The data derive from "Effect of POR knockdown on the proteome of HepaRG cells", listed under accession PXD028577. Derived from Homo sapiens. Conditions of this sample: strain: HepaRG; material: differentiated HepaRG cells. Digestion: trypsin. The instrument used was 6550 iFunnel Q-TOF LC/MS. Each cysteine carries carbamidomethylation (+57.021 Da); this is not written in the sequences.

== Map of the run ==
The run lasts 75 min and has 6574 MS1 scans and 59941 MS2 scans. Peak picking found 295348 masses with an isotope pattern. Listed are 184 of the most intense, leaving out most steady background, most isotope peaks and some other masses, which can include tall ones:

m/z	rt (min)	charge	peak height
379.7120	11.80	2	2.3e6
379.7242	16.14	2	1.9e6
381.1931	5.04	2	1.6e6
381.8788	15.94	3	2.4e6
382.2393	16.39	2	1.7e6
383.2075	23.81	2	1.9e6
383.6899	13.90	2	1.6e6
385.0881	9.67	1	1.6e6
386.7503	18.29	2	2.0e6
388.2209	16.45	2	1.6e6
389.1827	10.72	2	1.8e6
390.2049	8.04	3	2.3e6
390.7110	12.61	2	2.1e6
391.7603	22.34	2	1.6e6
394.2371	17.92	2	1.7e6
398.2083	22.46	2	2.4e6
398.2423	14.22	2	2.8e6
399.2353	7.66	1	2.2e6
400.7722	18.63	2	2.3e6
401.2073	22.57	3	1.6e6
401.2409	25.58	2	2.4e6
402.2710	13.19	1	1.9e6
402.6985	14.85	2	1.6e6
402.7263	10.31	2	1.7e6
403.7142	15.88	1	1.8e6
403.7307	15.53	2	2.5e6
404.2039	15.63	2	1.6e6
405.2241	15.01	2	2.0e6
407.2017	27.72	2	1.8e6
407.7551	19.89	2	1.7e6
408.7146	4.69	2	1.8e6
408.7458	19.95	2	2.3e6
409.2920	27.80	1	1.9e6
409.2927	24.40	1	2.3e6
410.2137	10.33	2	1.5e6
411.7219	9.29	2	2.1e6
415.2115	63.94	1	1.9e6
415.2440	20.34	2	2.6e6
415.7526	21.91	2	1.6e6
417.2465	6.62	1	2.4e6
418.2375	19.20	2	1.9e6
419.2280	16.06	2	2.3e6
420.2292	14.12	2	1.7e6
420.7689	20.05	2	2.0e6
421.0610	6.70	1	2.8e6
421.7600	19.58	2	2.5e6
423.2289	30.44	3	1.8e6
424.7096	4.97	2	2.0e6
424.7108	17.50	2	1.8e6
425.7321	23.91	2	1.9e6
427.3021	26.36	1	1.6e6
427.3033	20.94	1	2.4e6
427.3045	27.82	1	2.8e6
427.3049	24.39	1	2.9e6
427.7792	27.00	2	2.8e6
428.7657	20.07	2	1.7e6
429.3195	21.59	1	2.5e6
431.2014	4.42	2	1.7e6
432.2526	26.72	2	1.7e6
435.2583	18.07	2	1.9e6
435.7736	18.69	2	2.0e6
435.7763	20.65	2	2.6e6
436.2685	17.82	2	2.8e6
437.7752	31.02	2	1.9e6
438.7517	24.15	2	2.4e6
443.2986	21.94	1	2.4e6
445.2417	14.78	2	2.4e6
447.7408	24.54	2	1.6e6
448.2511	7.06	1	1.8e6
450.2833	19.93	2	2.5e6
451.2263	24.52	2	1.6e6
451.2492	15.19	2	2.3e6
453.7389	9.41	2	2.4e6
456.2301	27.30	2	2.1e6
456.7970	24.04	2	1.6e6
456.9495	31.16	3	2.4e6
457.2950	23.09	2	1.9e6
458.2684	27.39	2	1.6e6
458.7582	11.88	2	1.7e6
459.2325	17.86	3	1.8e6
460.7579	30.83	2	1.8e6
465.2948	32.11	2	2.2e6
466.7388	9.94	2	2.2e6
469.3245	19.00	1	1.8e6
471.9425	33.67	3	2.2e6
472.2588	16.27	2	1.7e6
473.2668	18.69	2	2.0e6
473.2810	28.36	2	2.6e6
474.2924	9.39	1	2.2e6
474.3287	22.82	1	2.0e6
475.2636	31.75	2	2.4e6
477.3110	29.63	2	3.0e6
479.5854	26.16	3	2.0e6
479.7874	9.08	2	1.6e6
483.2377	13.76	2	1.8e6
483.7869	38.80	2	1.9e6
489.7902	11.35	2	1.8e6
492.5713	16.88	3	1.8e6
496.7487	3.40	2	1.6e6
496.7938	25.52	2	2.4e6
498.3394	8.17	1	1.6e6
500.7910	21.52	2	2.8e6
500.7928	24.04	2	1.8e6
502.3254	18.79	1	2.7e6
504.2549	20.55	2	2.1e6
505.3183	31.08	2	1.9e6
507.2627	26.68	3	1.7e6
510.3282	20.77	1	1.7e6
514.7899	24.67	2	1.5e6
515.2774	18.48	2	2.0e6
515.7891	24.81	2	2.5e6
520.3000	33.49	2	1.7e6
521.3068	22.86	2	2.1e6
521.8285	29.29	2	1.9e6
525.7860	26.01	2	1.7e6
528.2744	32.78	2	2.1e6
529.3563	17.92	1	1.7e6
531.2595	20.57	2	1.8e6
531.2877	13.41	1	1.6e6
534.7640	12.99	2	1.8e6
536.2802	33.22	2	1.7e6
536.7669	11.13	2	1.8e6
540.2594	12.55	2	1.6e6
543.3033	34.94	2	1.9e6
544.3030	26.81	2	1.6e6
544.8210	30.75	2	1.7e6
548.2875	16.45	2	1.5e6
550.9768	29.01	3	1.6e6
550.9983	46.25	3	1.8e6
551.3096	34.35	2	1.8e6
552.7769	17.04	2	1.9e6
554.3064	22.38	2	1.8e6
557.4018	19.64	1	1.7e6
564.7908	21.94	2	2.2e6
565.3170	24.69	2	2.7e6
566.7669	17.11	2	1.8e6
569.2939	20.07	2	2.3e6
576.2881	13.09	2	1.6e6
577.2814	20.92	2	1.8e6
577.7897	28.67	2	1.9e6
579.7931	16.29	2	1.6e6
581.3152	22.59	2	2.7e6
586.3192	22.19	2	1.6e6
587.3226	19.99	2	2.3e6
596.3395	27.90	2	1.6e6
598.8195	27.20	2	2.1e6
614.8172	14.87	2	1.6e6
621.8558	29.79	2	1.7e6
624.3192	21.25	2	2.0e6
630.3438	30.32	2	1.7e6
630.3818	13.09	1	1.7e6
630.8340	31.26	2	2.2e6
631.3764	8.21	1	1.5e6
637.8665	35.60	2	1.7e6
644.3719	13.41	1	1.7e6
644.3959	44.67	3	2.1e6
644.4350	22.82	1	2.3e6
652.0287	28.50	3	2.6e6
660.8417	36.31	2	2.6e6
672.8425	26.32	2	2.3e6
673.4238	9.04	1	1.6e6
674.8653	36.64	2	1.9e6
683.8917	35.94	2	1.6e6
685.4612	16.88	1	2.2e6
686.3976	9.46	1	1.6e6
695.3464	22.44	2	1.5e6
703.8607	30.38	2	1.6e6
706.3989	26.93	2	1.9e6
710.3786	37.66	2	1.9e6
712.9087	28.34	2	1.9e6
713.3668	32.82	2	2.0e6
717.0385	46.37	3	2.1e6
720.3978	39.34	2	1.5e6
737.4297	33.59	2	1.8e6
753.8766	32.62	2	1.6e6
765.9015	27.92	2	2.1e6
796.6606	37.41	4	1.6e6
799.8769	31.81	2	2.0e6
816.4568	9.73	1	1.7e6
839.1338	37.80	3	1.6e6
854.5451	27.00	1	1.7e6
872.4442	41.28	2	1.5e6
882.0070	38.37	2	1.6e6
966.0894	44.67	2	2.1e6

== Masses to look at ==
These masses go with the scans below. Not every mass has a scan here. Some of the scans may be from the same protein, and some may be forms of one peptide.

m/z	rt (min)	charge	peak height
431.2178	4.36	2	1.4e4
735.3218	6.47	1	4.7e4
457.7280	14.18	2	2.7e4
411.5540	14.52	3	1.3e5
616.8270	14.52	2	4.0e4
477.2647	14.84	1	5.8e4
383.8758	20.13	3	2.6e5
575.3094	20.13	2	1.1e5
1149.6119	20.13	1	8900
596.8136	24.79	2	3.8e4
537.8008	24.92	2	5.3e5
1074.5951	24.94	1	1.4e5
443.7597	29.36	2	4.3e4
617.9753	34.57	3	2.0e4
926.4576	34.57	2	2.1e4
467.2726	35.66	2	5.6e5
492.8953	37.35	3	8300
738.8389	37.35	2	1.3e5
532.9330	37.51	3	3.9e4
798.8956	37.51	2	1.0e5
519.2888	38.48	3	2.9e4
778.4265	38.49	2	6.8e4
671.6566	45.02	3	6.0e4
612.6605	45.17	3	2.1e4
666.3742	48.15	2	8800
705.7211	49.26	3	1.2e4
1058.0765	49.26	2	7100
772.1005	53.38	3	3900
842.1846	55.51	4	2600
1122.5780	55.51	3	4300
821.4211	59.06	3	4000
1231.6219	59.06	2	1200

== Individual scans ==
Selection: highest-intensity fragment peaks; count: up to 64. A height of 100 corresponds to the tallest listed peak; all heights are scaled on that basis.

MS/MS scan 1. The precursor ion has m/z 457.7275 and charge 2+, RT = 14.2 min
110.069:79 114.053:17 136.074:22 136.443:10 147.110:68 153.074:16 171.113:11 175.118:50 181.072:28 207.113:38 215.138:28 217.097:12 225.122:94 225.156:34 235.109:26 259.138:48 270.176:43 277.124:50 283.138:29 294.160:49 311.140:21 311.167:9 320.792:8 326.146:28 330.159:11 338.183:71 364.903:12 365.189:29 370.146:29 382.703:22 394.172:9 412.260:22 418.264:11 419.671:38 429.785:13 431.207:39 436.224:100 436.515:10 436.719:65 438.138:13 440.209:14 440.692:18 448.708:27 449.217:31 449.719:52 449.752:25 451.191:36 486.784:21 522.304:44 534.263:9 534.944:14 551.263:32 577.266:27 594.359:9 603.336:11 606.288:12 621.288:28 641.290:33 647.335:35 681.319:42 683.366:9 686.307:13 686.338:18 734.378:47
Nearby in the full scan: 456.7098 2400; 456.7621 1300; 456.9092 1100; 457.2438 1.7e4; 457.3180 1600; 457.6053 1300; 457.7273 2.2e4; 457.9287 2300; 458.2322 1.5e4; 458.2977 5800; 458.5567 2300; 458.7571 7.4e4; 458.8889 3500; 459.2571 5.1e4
Interpretation: (carb)-HLAPDYR (prob. 70%)
Fragment assignments:
110.069  imm(H)
136.074  imm(Y)
153.074  a1
175.118  y1
181.072  b1
294.160  b2
338.183  y2
365.189  b3
449.217  parent-NH3^2
577.266  b5
621.288  y5
734.378  y6

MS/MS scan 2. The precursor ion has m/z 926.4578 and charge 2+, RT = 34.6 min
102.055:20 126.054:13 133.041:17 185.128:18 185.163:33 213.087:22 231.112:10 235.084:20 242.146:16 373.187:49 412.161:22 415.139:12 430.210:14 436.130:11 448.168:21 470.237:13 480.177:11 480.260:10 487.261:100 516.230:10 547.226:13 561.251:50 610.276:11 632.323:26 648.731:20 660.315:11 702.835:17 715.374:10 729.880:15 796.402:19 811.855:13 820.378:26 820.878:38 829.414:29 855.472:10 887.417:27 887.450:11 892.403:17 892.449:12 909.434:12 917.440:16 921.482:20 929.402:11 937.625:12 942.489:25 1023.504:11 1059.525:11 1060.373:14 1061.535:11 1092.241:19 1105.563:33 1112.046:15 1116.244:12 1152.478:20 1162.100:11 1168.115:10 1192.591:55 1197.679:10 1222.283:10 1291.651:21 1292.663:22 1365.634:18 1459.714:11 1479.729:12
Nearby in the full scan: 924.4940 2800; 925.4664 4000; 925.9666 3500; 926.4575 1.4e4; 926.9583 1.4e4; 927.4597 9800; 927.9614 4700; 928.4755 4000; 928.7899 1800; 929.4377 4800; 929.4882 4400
Interpretation: LVCGMVSYLNDLPSQR (prob. 99%)
Fragment assignments:
133.041  imm(C(cam))
185.163  a2
373.187  b3
430.210  b4
448.168  internal-VCGM
470.237  y4-NH3
487.261  y4
561.251  b5
632.323  a6
660.315  b6
715.374  y6
811.855  y14-NH3^2
820.378  y14^2
820.878  y14^2+i
829.414  y7
892.403  b8-H2O
917.440  parent-H2O^2
942.489  y8
1023.504  b9
1105.563  y9
1192.591  y10
1291.651  y11
1292.663  y11+i
1365.634  b12
1479.729  y13

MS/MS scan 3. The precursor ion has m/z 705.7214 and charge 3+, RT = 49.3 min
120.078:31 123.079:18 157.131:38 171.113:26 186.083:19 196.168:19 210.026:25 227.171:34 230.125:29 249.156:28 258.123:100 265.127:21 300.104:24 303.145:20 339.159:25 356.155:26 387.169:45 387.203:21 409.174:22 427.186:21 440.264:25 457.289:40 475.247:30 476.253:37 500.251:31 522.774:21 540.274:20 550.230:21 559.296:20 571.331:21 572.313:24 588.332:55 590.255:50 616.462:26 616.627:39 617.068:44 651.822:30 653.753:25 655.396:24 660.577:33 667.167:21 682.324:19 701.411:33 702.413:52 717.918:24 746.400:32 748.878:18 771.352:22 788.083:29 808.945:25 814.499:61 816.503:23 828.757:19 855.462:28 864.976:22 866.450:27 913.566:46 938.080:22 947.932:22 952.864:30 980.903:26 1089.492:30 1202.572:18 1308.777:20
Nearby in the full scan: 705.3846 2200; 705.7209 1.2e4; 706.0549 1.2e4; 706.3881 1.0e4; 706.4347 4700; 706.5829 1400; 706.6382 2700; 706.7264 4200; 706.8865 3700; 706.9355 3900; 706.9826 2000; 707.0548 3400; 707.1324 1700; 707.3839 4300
Interpretation: AWELYGSPNALVLLIAQEK (prob. 99%)
Fragment assignments:
230.125  a2
258.123  b2
356.155  internal-GSPN
387.169  b3
457.289  y8^2
475.247  y4
500.251  b4
588.332  y5
701.411  y6
717.918  y14-H2O^2
814.499  y7
913.566  y8
1089.492  b10
1202.572  b11
1308.777  y12

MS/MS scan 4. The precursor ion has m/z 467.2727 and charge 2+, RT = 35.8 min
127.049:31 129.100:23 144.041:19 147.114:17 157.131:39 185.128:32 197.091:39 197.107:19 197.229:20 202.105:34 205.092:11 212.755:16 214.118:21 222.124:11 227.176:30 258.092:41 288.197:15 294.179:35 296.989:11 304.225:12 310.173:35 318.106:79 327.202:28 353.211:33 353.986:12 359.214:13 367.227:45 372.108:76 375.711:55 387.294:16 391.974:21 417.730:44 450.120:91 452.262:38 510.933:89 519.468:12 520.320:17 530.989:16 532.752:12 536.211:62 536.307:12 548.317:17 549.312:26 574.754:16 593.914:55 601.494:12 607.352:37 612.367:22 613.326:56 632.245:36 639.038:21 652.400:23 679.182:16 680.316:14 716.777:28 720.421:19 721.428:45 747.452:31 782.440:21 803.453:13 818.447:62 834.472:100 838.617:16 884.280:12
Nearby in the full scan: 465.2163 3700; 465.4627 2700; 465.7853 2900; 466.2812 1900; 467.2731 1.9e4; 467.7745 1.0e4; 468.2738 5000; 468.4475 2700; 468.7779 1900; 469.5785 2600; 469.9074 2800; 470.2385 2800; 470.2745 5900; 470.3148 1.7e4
Interpretation: VNLAELFK (prob. 99%)
Fragment assignments:
147.114  y1
197.091  b2-NH3
214.118  b2
294.179  y2
310.173  b3-NH3
327.202  b3
536.307  y4
607.352  y5
720.421  y6
834.472  y7

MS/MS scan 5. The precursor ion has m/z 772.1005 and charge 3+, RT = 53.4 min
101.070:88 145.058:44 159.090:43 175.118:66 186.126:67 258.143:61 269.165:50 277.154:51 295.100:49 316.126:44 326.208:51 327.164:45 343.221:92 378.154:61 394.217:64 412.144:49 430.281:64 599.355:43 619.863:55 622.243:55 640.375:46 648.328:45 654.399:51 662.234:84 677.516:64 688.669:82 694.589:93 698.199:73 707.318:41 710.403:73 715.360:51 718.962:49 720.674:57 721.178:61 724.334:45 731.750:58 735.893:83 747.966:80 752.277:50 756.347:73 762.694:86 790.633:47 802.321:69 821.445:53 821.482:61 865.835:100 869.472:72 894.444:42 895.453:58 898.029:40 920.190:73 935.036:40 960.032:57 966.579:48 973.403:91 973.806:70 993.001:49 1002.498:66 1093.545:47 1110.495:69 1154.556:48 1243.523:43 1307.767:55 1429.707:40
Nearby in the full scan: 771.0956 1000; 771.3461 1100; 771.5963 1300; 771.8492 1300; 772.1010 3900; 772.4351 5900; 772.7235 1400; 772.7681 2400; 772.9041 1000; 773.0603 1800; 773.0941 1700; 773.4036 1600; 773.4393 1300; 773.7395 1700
Interpretation: ALEALVAK(carb)GLVQALGLSNFNSR (prob. 20%); (carb)-ALEALVAKGLVQALGLSNFNSR (prob. 15%)
Fragment assignments for the first candidate:
101.070  imm(Q)
175.118  y1
707.318  y6-NH3
724.334  y6
821.482  b8-H2O
894.444  y8
1307.767  b13

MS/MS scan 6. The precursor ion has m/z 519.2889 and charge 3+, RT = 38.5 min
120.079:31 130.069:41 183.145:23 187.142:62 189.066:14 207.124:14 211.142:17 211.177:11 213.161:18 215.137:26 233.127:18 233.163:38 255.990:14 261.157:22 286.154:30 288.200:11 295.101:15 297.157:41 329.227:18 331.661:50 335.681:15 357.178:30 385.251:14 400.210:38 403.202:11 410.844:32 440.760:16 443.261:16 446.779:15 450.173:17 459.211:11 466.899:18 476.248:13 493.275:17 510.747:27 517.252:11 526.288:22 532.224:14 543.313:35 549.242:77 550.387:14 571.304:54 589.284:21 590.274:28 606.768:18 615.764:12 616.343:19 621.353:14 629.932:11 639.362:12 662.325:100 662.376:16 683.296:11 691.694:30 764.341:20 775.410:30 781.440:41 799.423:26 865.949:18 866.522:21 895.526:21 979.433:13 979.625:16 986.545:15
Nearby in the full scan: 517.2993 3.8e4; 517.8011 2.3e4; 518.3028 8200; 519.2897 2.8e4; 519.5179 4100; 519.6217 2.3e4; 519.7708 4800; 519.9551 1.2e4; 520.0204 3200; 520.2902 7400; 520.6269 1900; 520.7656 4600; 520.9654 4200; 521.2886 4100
Interpretation: LTDQLPLIIVCDR (prob. 99%)
Fragment assignments:
187.142  a2
215.137  b2
450.173  y3
493.275  y8^2
543.313  a5
549.242  y4
571.304  b5
662.325  y5
775.410  y6
781.440  b7

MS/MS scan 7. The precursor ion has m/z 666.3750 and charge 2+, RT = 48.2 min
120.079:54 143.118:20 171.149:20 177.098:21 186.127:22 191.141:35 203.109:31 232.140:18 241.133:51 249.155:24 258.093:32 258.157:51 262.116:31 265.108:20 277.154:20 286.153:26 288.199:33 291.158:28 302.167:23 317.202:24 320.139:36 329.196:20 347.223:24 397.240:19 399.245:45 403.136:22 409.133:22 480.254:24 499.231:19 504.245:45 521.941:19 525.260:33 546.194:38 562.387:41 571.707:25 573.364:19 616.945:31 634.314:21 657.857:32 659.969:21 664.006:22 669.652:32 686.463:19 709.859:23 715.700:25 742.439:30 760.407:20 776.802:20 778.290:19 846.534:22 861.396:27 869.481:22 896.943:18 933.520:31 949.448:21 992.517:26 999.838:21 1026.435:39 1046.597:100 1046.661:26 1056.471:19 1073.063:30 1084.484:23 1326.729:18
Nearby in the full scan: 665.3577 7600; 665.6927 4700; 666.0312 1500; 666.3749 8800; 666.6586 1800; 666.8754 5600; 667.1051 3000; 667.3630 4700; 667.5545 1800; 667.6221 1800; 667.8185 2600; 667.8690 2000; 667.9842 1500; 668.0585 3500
Interpretation: WVLSCLATLLR (prob. 98%)
Fragment assignments:
258.157  a2
286.153  b2
288.199  y2
399.245  b3
573.364  y5
657.857  parent-NH3^2
686.463  y6
933.520  y8
1046.597  y9

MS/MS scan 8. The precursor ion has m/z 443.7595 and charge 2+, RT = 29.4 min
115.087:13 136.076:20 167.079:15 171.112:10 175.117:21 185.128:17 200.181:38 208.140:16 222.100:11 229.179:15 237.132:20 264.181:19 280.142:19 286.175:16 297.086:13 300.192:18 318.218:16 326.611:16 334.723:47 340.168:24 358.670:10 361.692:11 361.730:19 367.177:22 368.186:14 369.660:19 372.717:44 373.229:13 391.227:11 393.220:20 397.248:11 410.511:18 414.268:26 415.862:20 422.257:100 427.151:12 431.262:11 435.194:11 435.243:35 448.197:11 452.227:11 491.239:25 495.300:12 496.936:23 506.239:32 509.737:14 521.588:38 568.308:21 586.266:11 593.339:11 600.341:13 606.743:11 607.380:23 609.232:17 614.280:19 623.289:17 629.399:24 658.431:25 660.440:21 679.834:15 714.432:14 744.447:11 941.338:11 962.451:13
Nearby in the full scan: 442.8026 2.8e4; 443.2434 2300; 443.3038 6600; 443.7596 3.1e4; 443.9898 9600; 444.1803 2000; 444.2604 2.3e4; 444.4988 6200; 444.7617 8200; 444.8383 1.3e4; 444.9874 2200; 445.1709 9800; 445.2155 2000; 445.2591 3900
Interpretation: unknown

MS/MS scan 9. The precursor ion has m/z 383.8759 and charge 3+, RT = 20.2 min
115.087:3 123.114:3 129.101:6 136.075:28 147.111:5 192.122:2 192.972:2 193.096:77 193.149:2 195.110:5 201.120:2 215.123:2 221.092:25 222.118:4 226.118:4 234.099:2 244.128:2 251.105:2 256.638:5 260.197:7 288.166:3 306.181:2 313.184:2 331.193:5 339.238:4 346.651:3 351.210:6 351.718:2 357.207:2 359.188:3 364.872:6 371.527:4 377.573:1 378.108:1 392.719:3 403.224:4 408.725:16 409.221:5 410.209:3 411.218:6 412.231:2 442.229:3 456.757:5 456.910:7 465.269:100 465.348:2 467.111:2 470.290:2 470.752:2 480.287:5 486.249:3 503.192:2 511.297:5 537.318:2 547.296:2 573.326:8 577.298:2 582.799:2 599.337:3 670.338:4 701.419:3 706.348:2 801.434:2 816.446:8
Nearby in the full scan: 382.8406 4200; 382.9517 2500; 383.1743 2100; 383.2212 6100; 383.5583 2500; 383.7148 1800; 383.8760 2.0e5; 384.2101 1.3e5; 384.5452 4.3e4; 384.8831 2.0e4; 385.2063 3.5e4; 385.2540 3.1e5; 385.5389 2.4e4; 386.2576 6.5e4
Interpretation: GYLDKLEPSK (prob. 99%)
Fragment assignments:
129.101  y1-H2O
136.075  imm(Y)
147.111  y1
193.096  a2
221.092  b2
244.128  internal-DK
306.181  a3
313.184  y3-H2O
331.193  y3
351.210  y6^2
408.725  y7^2
410.209  b7^2
442.229  y4-H2O
456.757  y8-NH3^2
465.269  y8^2
573.326  y5
577.298  b5
701.419  y6
816.446  y7

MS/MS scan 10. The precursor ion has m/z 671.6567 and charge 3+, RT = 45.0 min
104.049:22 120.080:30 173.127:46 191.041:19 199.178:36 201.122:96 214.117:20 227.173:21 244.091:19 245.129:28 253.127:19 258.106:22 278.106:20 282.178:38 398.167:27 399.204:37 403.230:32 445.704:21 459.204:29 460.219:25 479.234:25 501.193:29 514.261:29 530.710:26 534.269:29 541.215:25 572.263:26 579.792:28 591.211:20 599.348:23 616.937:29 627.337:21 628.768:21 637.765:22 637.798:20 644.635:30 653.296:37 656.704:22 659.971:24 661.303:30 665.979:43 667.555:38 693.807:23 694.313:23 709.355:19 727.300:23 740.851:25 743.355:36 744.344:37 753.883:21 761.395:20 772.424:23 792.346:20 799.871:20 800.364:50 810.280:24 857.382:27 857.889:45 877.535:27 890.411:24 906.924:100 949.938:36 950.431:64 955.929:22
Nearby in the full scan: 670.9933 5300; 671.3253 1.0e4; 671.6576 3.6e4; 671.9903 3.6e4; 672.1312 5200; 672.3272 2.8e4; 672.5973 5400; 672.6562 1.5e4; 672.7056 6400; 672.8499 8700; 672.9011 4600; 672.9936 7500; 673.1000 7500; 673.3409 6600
Interpretation: unidentified

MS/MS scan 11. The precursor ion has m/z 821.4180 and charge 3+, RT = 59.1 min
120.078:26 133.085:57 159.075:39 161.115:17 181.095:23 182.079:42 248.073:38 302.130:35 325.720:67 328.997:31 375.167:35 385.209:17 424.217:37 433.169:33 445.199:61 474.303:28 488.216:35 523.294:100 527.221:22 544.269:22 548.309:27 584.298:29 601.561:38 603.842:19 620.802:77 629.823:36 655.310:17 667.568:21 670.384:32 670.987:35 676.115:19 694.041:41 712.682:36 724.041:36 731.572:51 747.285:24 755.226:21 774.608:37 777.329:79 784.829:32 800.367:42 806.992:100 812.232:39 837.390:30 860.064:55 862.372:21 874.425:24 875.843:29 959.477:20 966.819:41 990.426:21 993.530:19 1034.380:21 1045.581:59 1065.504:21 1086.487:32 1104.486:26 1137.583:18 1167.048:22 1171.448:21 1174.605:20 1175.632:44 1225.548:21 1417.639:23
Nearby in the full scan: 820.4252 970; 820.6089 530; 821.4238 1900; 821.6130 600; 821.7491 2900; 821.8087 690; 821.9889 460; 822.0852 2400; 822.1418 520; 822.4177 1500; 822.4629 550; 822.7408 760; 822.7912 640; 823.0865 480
Interpretation: SAQASVSCALEALEPFWEVLVR (prob. 90%)
Fragment assignments:
120.078  imm(F)
159.075  b2
445.199  b5
523.294  y8^2
544.269  b6
862.372  b9
1045.581  y8
1086.487  b11-H2O
1104.486  b11
1174.605  y9
1417.639  b14

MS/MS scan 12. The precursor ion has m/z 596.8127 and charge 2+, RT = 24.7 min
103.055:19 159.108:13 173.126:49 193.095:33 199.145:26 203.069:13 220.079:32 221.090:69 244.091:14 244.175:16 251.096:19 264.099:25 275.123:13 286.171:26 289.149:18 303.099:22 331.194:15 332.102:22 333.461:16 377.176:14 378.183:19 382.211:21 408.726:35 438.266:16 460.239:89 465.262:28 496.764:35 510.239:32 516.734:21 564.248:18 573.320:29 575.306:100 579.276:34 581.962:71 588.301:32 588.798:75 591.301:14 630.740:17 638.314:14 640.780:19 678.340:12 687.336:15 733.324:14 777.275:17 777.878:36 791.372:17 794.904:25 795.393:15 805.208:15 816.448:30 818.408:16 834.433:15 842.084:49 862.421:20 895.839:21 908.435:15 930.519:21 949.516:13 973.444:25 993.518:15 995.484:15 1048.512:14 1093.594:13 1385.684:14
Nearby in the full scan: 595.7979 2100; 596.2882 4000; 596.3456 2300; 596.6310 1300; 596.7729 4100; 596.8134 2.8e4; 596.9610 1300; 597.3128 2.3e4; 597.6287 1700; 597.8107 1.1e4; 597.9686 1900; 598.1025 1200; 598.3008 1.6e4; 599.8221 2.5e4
Compared with scan 9, the neutral mass is about 43.00 Da heavier. The peaks in common include that scan's y3, y5, y7, y7^2 and y8^2. Shifted by that mass: that scan's b2 to 264.099.
Interpretation: (carb)-GYLDKLEPSK (prob. 75%)
Fragment assignments:
264.099  b2
331.194  y3
377.176  b3
408.726  y7^2
460.239  y4
465.262  y8^2
573.320  y5
588.301  parent-NH3^2
816.448  y7
834.433  a7
862.421  b7

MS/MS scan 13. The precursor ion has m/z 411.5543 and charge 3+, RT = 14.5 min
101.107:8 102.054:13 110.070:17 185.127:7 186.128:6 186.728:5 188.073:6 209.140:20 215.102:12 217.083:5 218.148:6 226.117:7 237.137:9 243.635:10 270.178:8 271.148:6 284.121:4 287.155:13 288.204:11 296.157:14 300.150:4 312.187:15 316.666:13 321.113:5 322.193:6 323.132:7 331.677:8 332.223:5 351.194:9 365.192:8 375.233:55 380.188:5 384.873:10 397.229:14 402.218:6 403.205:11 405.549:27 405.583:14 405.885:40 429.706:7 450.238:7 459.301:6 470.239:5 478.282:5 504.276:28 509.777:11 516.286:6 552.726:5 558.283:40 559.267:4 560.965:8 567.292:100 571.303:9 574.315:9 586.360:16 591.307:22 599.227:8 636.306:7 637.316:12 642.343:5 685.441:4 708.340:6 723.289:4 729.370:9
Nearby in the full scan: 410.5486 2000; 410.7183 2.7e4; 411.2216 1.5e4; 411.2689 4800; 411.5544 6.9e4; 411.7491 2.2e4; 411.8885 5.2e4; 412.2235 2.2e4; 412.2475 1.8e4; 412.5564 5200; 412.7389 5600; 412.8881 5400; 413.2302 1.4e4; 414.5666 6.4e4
Interpretation: VDKLDASESLR (prob. 99%)
Fragment assignments:
101.107  imm(K)
102.054  imm(E)
215.102  b2
217.083  internal-SE
243.635  y4-H2O^2
287.155  y5-H2O^2
288.204  y2
296.157  y5^2
331.677  y6^2
365.192  b7^2
375.233  y3
380.188  y7-H2O^2
405.549  parent-H2O^3
405.885  parent-H2O^3+i
429.706  b8^2
504.276  y4
509.777  y9^2
558.283  y10-H2O^2
567.292  y10^2
571.303  b5
591.307  y5
642.343  b6
729.370  b7

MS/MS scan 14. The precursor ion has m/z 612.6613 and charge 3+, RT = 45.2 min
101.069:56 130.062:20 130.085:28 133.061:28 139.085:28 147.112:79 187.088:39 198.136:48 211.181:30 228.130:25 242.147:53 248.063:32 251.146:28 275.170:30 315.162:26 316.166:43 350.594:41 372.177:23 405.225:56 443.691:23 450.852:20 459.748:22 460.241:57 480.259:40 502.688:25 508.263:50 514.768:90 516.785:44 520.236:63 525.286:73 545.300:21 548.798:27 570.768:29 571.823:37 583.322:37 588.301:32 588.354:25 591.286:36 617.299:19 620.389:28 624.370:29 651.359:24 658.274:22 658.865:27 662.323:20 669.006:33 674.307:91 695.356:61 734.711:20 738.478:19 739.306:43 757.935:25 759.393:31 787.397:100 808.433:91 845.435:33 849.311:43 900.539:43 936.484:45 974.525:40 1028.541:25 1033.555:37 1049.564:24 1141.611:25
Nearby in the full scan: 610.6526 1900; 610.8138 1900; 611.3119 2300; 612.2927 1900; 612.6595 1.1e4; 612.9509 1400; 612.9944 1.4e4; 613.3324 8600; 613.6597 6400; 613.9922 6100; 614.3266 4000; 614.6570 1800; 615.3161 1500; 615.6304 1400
Interpretation: DKFEPGILQLSQWFK (prob. 99%)
Fragment assignments:
101.069  imm(Q)
130.085  y1-NH3
147.112  y1
242.147  internal-LQ
459.748  y7-H2O^2
460.241  y7-NH3^2
480.259  y3
514.768  b9^2
516.785  y8-NH3^2
520.236  b4
525.286  y8^2
591.286  y4-NH3
617.299  b5
658.865  y11^2
674.307  b6
695.356  y5
759.393  a7
787.397  b7
808.433  y6
845.435  b14^2
936.484  y7
1028.541  b9
1049.564  y8
1141.611  b10

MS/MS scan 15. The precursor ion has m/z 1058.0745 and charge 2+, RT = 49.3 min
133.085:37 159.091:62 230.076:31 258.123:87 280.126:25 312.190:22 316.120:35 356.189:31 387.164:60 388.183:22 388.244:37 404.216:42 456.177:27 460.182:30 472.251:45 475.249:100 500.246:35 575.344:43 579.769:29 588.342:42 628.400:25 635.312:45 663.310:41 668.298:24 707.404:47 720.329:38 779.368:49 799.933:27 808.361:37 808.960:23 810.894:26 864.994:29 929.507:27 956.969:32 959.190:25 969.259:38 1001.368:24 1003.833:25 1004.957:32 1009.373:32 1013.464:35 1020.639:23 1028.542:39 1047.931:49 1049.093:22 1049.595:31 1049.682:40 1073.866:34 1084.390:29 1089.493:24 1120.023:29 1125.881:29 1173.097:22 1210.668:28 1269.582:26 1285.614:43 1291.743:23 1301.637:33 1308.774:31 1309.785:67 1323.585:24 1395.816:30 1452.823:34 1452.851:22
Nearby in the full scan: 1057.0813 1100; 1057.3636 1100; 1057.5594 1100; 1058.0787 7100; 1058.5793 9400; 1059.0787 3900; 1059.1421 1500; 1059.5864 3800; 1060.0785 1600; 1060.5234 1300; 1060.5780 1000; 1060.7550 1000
Same neutral mass as scan 3, in a different charge state and at about the same time. Recurring here: scan 3's b2, b3, b4, b10, y4, y5 and y12.
Interpretation: AWELYGSPNALVLLIAQEK (prob. 99%)
Fragment assignments:
159.091  imm(W)
258.123  b2
387.164  b3
404.216  y3
472.251  a4
475.249  y4
500.246  b4
588.342  y5
635.312  a5
663.310  b5
720.329  b6
799.933  y15-NH3^2
864.994  y16^2
929.507  y17^2
1089.493  b10
1291.743  y12-NH3
1301.637  b12
1308.774  y12
1395.816  y13
1452.851  y14

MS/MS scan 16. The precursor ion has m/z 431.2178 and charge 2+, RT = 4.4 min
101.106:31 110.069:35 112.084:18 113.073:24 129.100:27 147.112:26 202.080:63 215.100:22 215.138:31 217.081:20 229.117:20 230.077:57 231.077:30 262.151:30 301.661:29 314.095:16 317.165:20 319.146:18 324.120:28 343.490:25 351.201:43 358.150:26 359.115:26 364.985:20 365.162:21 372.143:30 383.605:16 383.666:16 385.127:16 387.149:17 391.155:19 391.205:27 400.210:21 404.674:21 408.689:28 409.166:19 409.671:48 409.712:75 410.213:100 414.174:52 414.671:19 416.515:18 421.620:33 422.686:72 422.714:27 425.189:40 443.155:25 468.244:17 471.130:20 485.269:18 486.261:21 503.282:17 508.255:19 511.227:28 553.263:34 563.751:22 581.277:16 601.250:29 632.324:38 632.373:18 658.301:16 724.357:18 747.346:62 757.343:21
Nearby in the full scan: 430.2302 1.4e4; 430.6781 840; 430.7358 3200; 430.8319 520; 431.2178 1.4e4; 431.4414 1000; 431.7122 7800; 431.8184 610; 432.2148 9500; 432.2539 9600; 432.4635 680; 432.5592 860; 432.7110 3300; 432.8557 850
Interpretation: HK(carb)SDFGK (prob. 35%); (carb)-HKSDFGK (prob. 5%)
Fragment assignments for the first candidate:
101.106  imm(K)
110.069  imm(H)
147.112  y1
351.201  y3
511.227  b4
553.263  y5
658.301  b5
724.357  y6

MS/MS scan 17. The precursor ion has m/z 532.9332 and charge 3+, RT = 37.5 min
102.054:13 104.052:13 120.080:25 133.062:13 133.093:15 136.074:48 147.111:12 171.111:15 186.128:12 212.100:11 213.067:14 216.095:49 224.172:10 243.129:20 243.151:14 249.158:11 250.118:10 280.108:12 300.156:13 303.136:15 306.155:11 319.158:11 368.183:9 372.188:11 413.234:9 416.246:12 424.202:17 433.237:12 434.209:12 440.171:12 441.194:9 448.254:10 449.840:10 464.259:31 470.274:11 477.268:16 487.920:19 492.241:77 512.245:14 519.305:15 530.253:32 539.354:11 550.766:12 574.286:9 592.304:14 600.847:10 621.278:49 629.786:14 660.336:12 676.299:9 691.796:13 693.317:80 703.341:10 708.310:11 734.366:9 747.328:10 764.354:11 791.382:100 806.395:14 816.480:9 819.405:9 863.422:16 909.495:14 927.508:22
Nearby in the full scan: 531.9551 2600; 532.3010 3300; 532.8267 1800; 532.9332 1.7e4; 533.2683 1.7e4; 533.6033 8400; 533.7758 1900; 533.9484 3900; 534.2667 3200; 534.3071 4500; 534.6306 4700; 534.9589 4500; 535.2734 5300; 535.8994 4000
Interpretation: SQVTNYLGIEWMR (prob. 99%)
Fragment assignments:
102.054  imm(E)
104.052  imm(M)
136.074  imm(Y)
171.111  internal-LG
216.095  b2
300.156  internal-GIE
306.155  y2
413.234  internal-LGIE
492.241  y3
512.245  b5-H2O
530.253  b5
621.278  y4
676.299  b6-NH3
693.317  b6
734.366  y5
791.382  y6
806.395  b7
863.422  b8

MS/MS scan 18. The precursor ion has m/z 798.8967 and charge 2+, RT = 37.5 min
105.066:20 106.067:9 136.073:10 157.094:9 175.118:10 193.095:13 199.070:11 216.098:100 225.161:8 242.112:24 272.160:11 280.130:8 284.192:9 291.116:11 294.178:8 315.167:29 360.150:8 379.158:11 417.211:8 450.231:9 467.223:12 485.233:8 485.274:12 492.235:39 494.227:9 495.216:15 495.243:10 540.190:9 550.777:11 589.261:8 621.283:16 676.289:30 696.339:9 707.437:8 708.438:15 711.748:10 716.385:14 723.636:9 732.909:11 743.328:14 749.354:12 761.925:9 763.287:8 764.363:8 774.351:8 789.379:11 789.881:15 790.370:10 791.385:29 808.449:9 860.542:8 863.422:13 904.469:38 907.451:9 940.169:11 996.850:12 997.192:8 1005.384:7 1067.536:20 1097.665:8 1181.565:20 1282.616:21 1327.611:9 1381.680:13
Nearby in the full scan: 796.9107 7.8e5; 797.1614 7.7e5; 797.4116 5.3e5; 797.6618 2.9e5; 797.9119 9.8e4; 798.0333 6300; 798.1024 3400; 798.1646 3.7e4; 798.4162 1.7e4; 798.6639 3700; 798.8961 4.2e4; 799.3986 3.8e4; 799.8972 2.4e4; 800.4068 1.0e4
Same neutral mass as scan 17, in a different charge state and at about the same time. The peaks in common include scan 17's b2, b8, y3, y4 and y6.
Interpretation: SQVTNYLGIEWMR (prob. 99%)
Fragment assignments:
136.073  imm(Y)
175.118  y1
199.070  b2-NH3
216.098  b2
315.167  b3
379.158  internal-TNY
492.235  y3
621.283  y4
676.289  b6-NH3
774.351  y6-NH3
789.379  b7-NH3
789.881  parent-H2O^2
790.370  parent-NH3^2
791.385  y6
863.422  b8
904.469  y7
1067.536  y8
1181.565  y9
1282.616  y10
1381.680  y11

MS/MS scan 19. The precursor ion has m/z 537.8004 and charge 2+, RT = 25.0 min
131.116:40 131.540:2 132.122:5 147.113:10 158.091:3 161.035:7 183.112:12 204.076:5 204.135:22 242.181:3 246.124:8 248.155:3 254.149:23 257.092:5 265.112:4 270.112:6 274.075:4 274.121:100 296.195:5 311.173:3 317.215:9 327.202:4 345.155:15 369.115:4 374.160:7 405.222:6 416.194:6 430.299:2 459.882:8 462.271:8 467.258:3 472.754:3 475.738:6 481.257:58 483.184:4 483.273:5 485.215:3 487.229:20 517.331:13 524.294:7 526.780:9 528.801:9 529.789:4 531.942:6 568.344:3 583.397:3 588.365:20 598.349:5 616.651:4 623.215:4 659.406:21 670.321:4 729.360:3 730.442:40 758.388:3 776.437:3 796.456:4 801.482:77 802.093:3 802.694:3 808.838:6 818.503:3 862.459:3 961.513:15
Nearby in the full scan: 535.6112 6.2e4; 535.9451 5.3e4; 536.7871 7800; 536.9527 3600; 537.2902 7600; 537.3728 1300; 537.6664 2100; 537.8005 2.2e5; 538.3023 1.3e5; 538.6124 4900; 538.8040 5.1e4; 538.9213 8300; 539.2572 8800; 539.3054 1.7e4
Interpretation: LCAAAASILGK (prob. 90%)
Fragment assignments:
147.113  y1
204.135  y2
246.124  a2
274.121  b2
317.215  y3
345.155  b3
416.194  b4
430.299  y4
472.754  y10-NH3^2
481.257  y10^2
487.229  b5
517.331  y5
528.801  parent-H2O^2
588.365  y6
659.406  y7
730.442  y8
758.388  b8
801.482  y9
961.513  y10

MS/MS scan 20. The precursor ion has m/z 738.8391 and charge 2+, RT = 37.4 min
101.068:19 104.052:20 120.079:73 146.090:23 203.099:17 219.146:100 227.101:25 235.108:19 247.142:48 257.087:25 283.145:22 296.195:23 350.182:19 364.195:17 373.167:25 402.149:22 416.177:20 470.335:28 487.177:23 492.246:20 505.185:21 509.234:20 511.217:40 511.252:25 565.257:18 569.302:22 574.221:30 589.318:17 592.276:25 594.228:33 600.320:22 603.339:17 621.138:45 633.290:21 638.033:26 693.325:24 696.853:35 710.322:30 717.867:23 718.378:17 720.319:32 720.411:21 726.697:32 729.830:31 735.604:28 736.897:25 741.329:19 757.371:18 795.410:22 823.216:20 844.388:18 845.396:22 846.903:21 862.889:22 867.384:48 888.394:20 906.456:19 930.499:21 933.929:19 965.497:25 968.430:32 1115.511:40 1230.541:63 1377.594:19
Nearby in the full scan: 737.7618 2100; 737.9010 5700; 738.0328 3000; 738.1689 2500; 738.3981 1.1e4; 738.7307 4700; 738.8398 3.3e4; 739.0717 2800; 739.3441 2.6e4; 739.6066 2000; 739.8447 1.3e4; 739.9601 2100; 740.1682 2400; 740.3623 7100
Interpretation: VFDFTFSPEEMK (prob. 99%)
Fragment assignments:
104.052  imm(M)
120.079  imm(F)
219.146  a2
247.142  b2
509.234  b4
511.217  internal-FDFT
592.276  b5-H2O
633.290  y5
720.319  y6
729.830  parent-H2O^2
844.388  b7
867.384  y7
968.430  y8
1115.511  y9
1230.541  y10
1377.594  y11

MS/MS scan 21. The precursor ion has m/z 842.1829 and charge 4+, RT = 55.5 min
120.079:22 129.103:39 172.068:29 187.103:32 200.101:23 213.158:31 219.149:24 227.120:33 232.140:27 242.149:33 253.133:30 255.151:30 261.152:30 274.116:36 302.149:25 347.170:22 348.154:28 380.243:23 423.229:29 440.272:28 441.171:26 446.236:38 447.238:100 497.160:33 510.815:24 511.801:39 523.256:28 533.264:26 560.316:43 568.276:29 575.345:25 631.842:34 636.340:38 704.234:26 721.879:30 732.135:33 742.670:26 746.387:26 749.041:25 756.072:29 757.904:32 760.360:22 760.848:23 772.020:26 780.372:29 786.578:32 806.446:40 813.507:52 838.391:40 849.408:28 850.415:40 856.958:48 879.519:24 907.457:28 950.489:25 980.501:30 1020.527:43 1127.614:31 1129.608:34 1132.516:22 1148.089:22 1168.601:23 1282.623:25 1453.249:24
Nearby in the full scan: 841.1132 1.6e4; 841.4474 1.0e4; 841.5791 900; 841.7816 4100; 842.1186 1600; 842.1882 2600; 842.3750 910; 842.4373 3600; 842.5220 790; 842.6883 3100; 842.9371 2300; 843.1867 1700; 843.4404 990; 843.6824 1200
Interpretation: VILNAATLTGAMDVALGSGATGVFTNSSWLWNK (prob. 60%)
Fragment assignments:
120.079  imm(F)
129.103  y1-H2O
213.158  b2
261.152  y2
447.238  y3
560.316  y4
568.276  y9^2
746.387  y5
879.519  b9-H2O
1282.623  y10

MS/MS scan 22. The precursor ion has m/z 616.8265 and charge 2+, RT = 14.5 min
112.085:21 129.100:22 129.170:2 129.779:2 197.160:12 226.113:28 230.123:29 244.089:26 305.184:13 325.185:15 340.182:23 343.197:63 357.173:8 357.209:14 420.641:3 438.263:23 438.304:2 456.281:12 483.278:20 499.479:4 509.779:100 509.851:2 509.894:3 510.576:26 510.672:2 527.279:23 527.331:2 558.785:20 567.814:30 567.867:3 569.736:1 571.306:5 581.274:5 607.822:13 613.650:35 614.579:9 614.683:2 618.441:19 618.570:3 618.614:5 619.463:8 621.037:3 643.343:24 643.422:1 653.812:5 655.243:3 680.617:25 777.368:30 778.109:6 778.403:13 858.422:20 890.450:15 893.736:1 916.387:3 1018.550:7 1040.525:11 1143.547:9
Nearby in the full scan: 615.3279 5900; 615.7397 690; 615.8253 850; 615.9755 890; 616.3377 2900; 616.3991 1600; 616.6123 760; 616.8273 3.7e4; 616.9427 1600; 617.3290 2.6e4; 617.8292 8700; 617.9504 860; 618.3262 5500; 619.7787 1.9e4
Interpretation: VDKLDASESLR (prob. 99%)
Fragment assignments:
325.185  b3-H2O
343.197  b3
438.263  b4-H2O
456.281  b4
509.779  y9^2
558.785  y10-NH3^2
571.306  b5
607.822  parent-H2O^2
777.368  y7
858.422  b8
890.450  y8
1018.550  y9
1040.525  b10-H2O

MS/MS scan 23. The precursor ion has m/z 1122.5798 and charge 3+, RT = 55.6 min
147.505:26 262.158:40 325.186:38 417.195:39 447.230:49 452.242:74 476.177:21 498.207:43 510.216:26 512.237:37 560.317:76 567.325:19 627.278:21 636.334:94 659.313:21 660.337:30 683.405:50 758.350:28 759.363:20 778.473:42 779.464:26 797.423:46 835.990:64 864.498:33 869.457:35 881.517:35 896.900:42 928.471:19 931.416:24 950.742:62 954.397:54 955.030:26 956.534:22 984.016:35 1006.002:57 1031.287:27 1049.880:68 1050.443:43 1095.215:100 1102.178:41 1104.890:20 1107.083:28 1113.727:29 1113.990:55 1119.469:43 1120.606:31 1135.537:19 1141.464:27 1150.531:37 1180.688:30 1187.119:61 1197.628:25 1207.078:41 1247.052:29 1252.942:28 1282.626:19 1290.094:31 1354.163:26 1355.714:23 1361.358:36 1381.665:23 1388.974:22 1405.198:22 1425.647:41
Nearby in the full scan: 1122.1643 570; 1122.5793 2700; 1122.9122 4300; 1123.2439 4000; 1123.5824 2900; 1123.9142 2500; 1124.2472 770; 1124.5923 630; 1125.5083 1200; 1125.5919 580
Interpretation: VILNAATLTGAMDVALGSGATGVFTNSSWLWNK (prob. 60%)
Fragment assignments:
447.230  y3
560.317  y4
683.405  b7
778.473  b8-H2O
779.464  b8-NH3
1135.537  y9
1282.626  y10
1381.665  y11

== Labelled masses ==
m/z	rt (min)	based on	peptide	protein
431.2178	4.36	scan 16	HK(carb)SDFGK (only a guess)	CALR, if the peptide is right
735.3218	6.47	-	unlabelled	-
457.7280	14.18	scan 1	(carb)-HLAPDYR (uncertain)	GATM, if the peptide is right
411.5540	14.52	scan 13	VDKLDASESLR	CLTC
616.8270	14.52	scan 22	VDKLDASESLR	CLTC
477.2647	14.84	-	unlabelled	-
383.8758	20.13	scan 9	GYLDKLEPSK	ATP5F1A
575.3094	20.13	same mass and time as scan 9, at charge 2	GYLDKLEPSK	ATP5F1A
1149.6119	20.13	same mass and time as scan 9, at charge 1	GYLDKLEPSK	ATP5F1A
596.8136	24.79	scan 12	(carb)-GYLDKLEPSK (uncertain)	ATP5F1A, if the peptide is right
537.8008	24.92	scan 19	LCAAAASILGK	DDT (or a close relative)
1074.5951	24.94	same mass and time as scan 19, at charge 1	LCAAAASILGK	DDT (or a close relative)
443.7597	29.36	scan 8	unlabelled	-
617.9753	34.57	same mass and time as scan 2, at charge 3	LVCGMVSYLNDLPSQR	ACOX1
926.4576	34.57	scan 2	LVCGMVSYLNDLPSQR	ACOX1
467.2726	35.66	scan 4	VNLAELFK	PRDX5
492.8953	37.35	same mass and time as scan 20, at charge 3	VFDFTFSPEEMK	AKR1A1
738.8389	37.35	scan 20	VFDFTFSPEEMK	AKR1A1
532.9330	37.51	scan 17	SQVTNYLGIEWMR	GATM
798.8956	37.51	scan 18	SQVTNYLGIEWMR	GATM
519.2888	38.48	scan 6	LTDQLPLIIVCDR	CLTC (or a close relative)
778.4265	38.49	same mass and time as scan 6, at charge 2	LTDQLPLIIVCDR	CLTC (or a close relative)
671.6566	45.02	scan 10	unlabelled	-
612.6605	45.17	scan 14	DKFEPGILQLSQWFK	PTGR2
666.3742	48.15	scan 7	WVLSCLATLLR	RRP12
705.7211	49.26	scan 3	AWELYGSPNALVLLIAQEK	GSS
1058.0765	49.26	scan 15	AWELYGSPNALVLLIAQEK	GSS
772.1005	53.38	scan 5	ALEALVAK(carb)GLVQALGLSNFNSR (only a guess)	AKR1A1, if the peptide is right
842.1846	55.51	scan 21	VILNAATLTGAMDVALGSGATGVFTNSSWLWNK (uncertain)	LAP3, if the peptide is right
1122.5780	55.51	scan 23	VILNAATLTGAMDVALGSGATGVFTNSSWLWNK (uncertain)	LAP3, if the peptide is right
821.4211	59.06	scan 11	SAQASVSCALEALEPFWEVLVR	HDAC6
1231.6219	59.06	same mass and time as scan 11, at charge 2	SAQASVSCALEALEPFWEVLVR	HDAC6

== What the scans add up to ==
- Scans 6, 13 and 22: 2 peptides of Clathrin heavy chain 1 (CLTC, Q00610). These scans cover residues 768-780 and 1610-1620 of its 1675 residues. 1 of the peptides could also come from a close relative.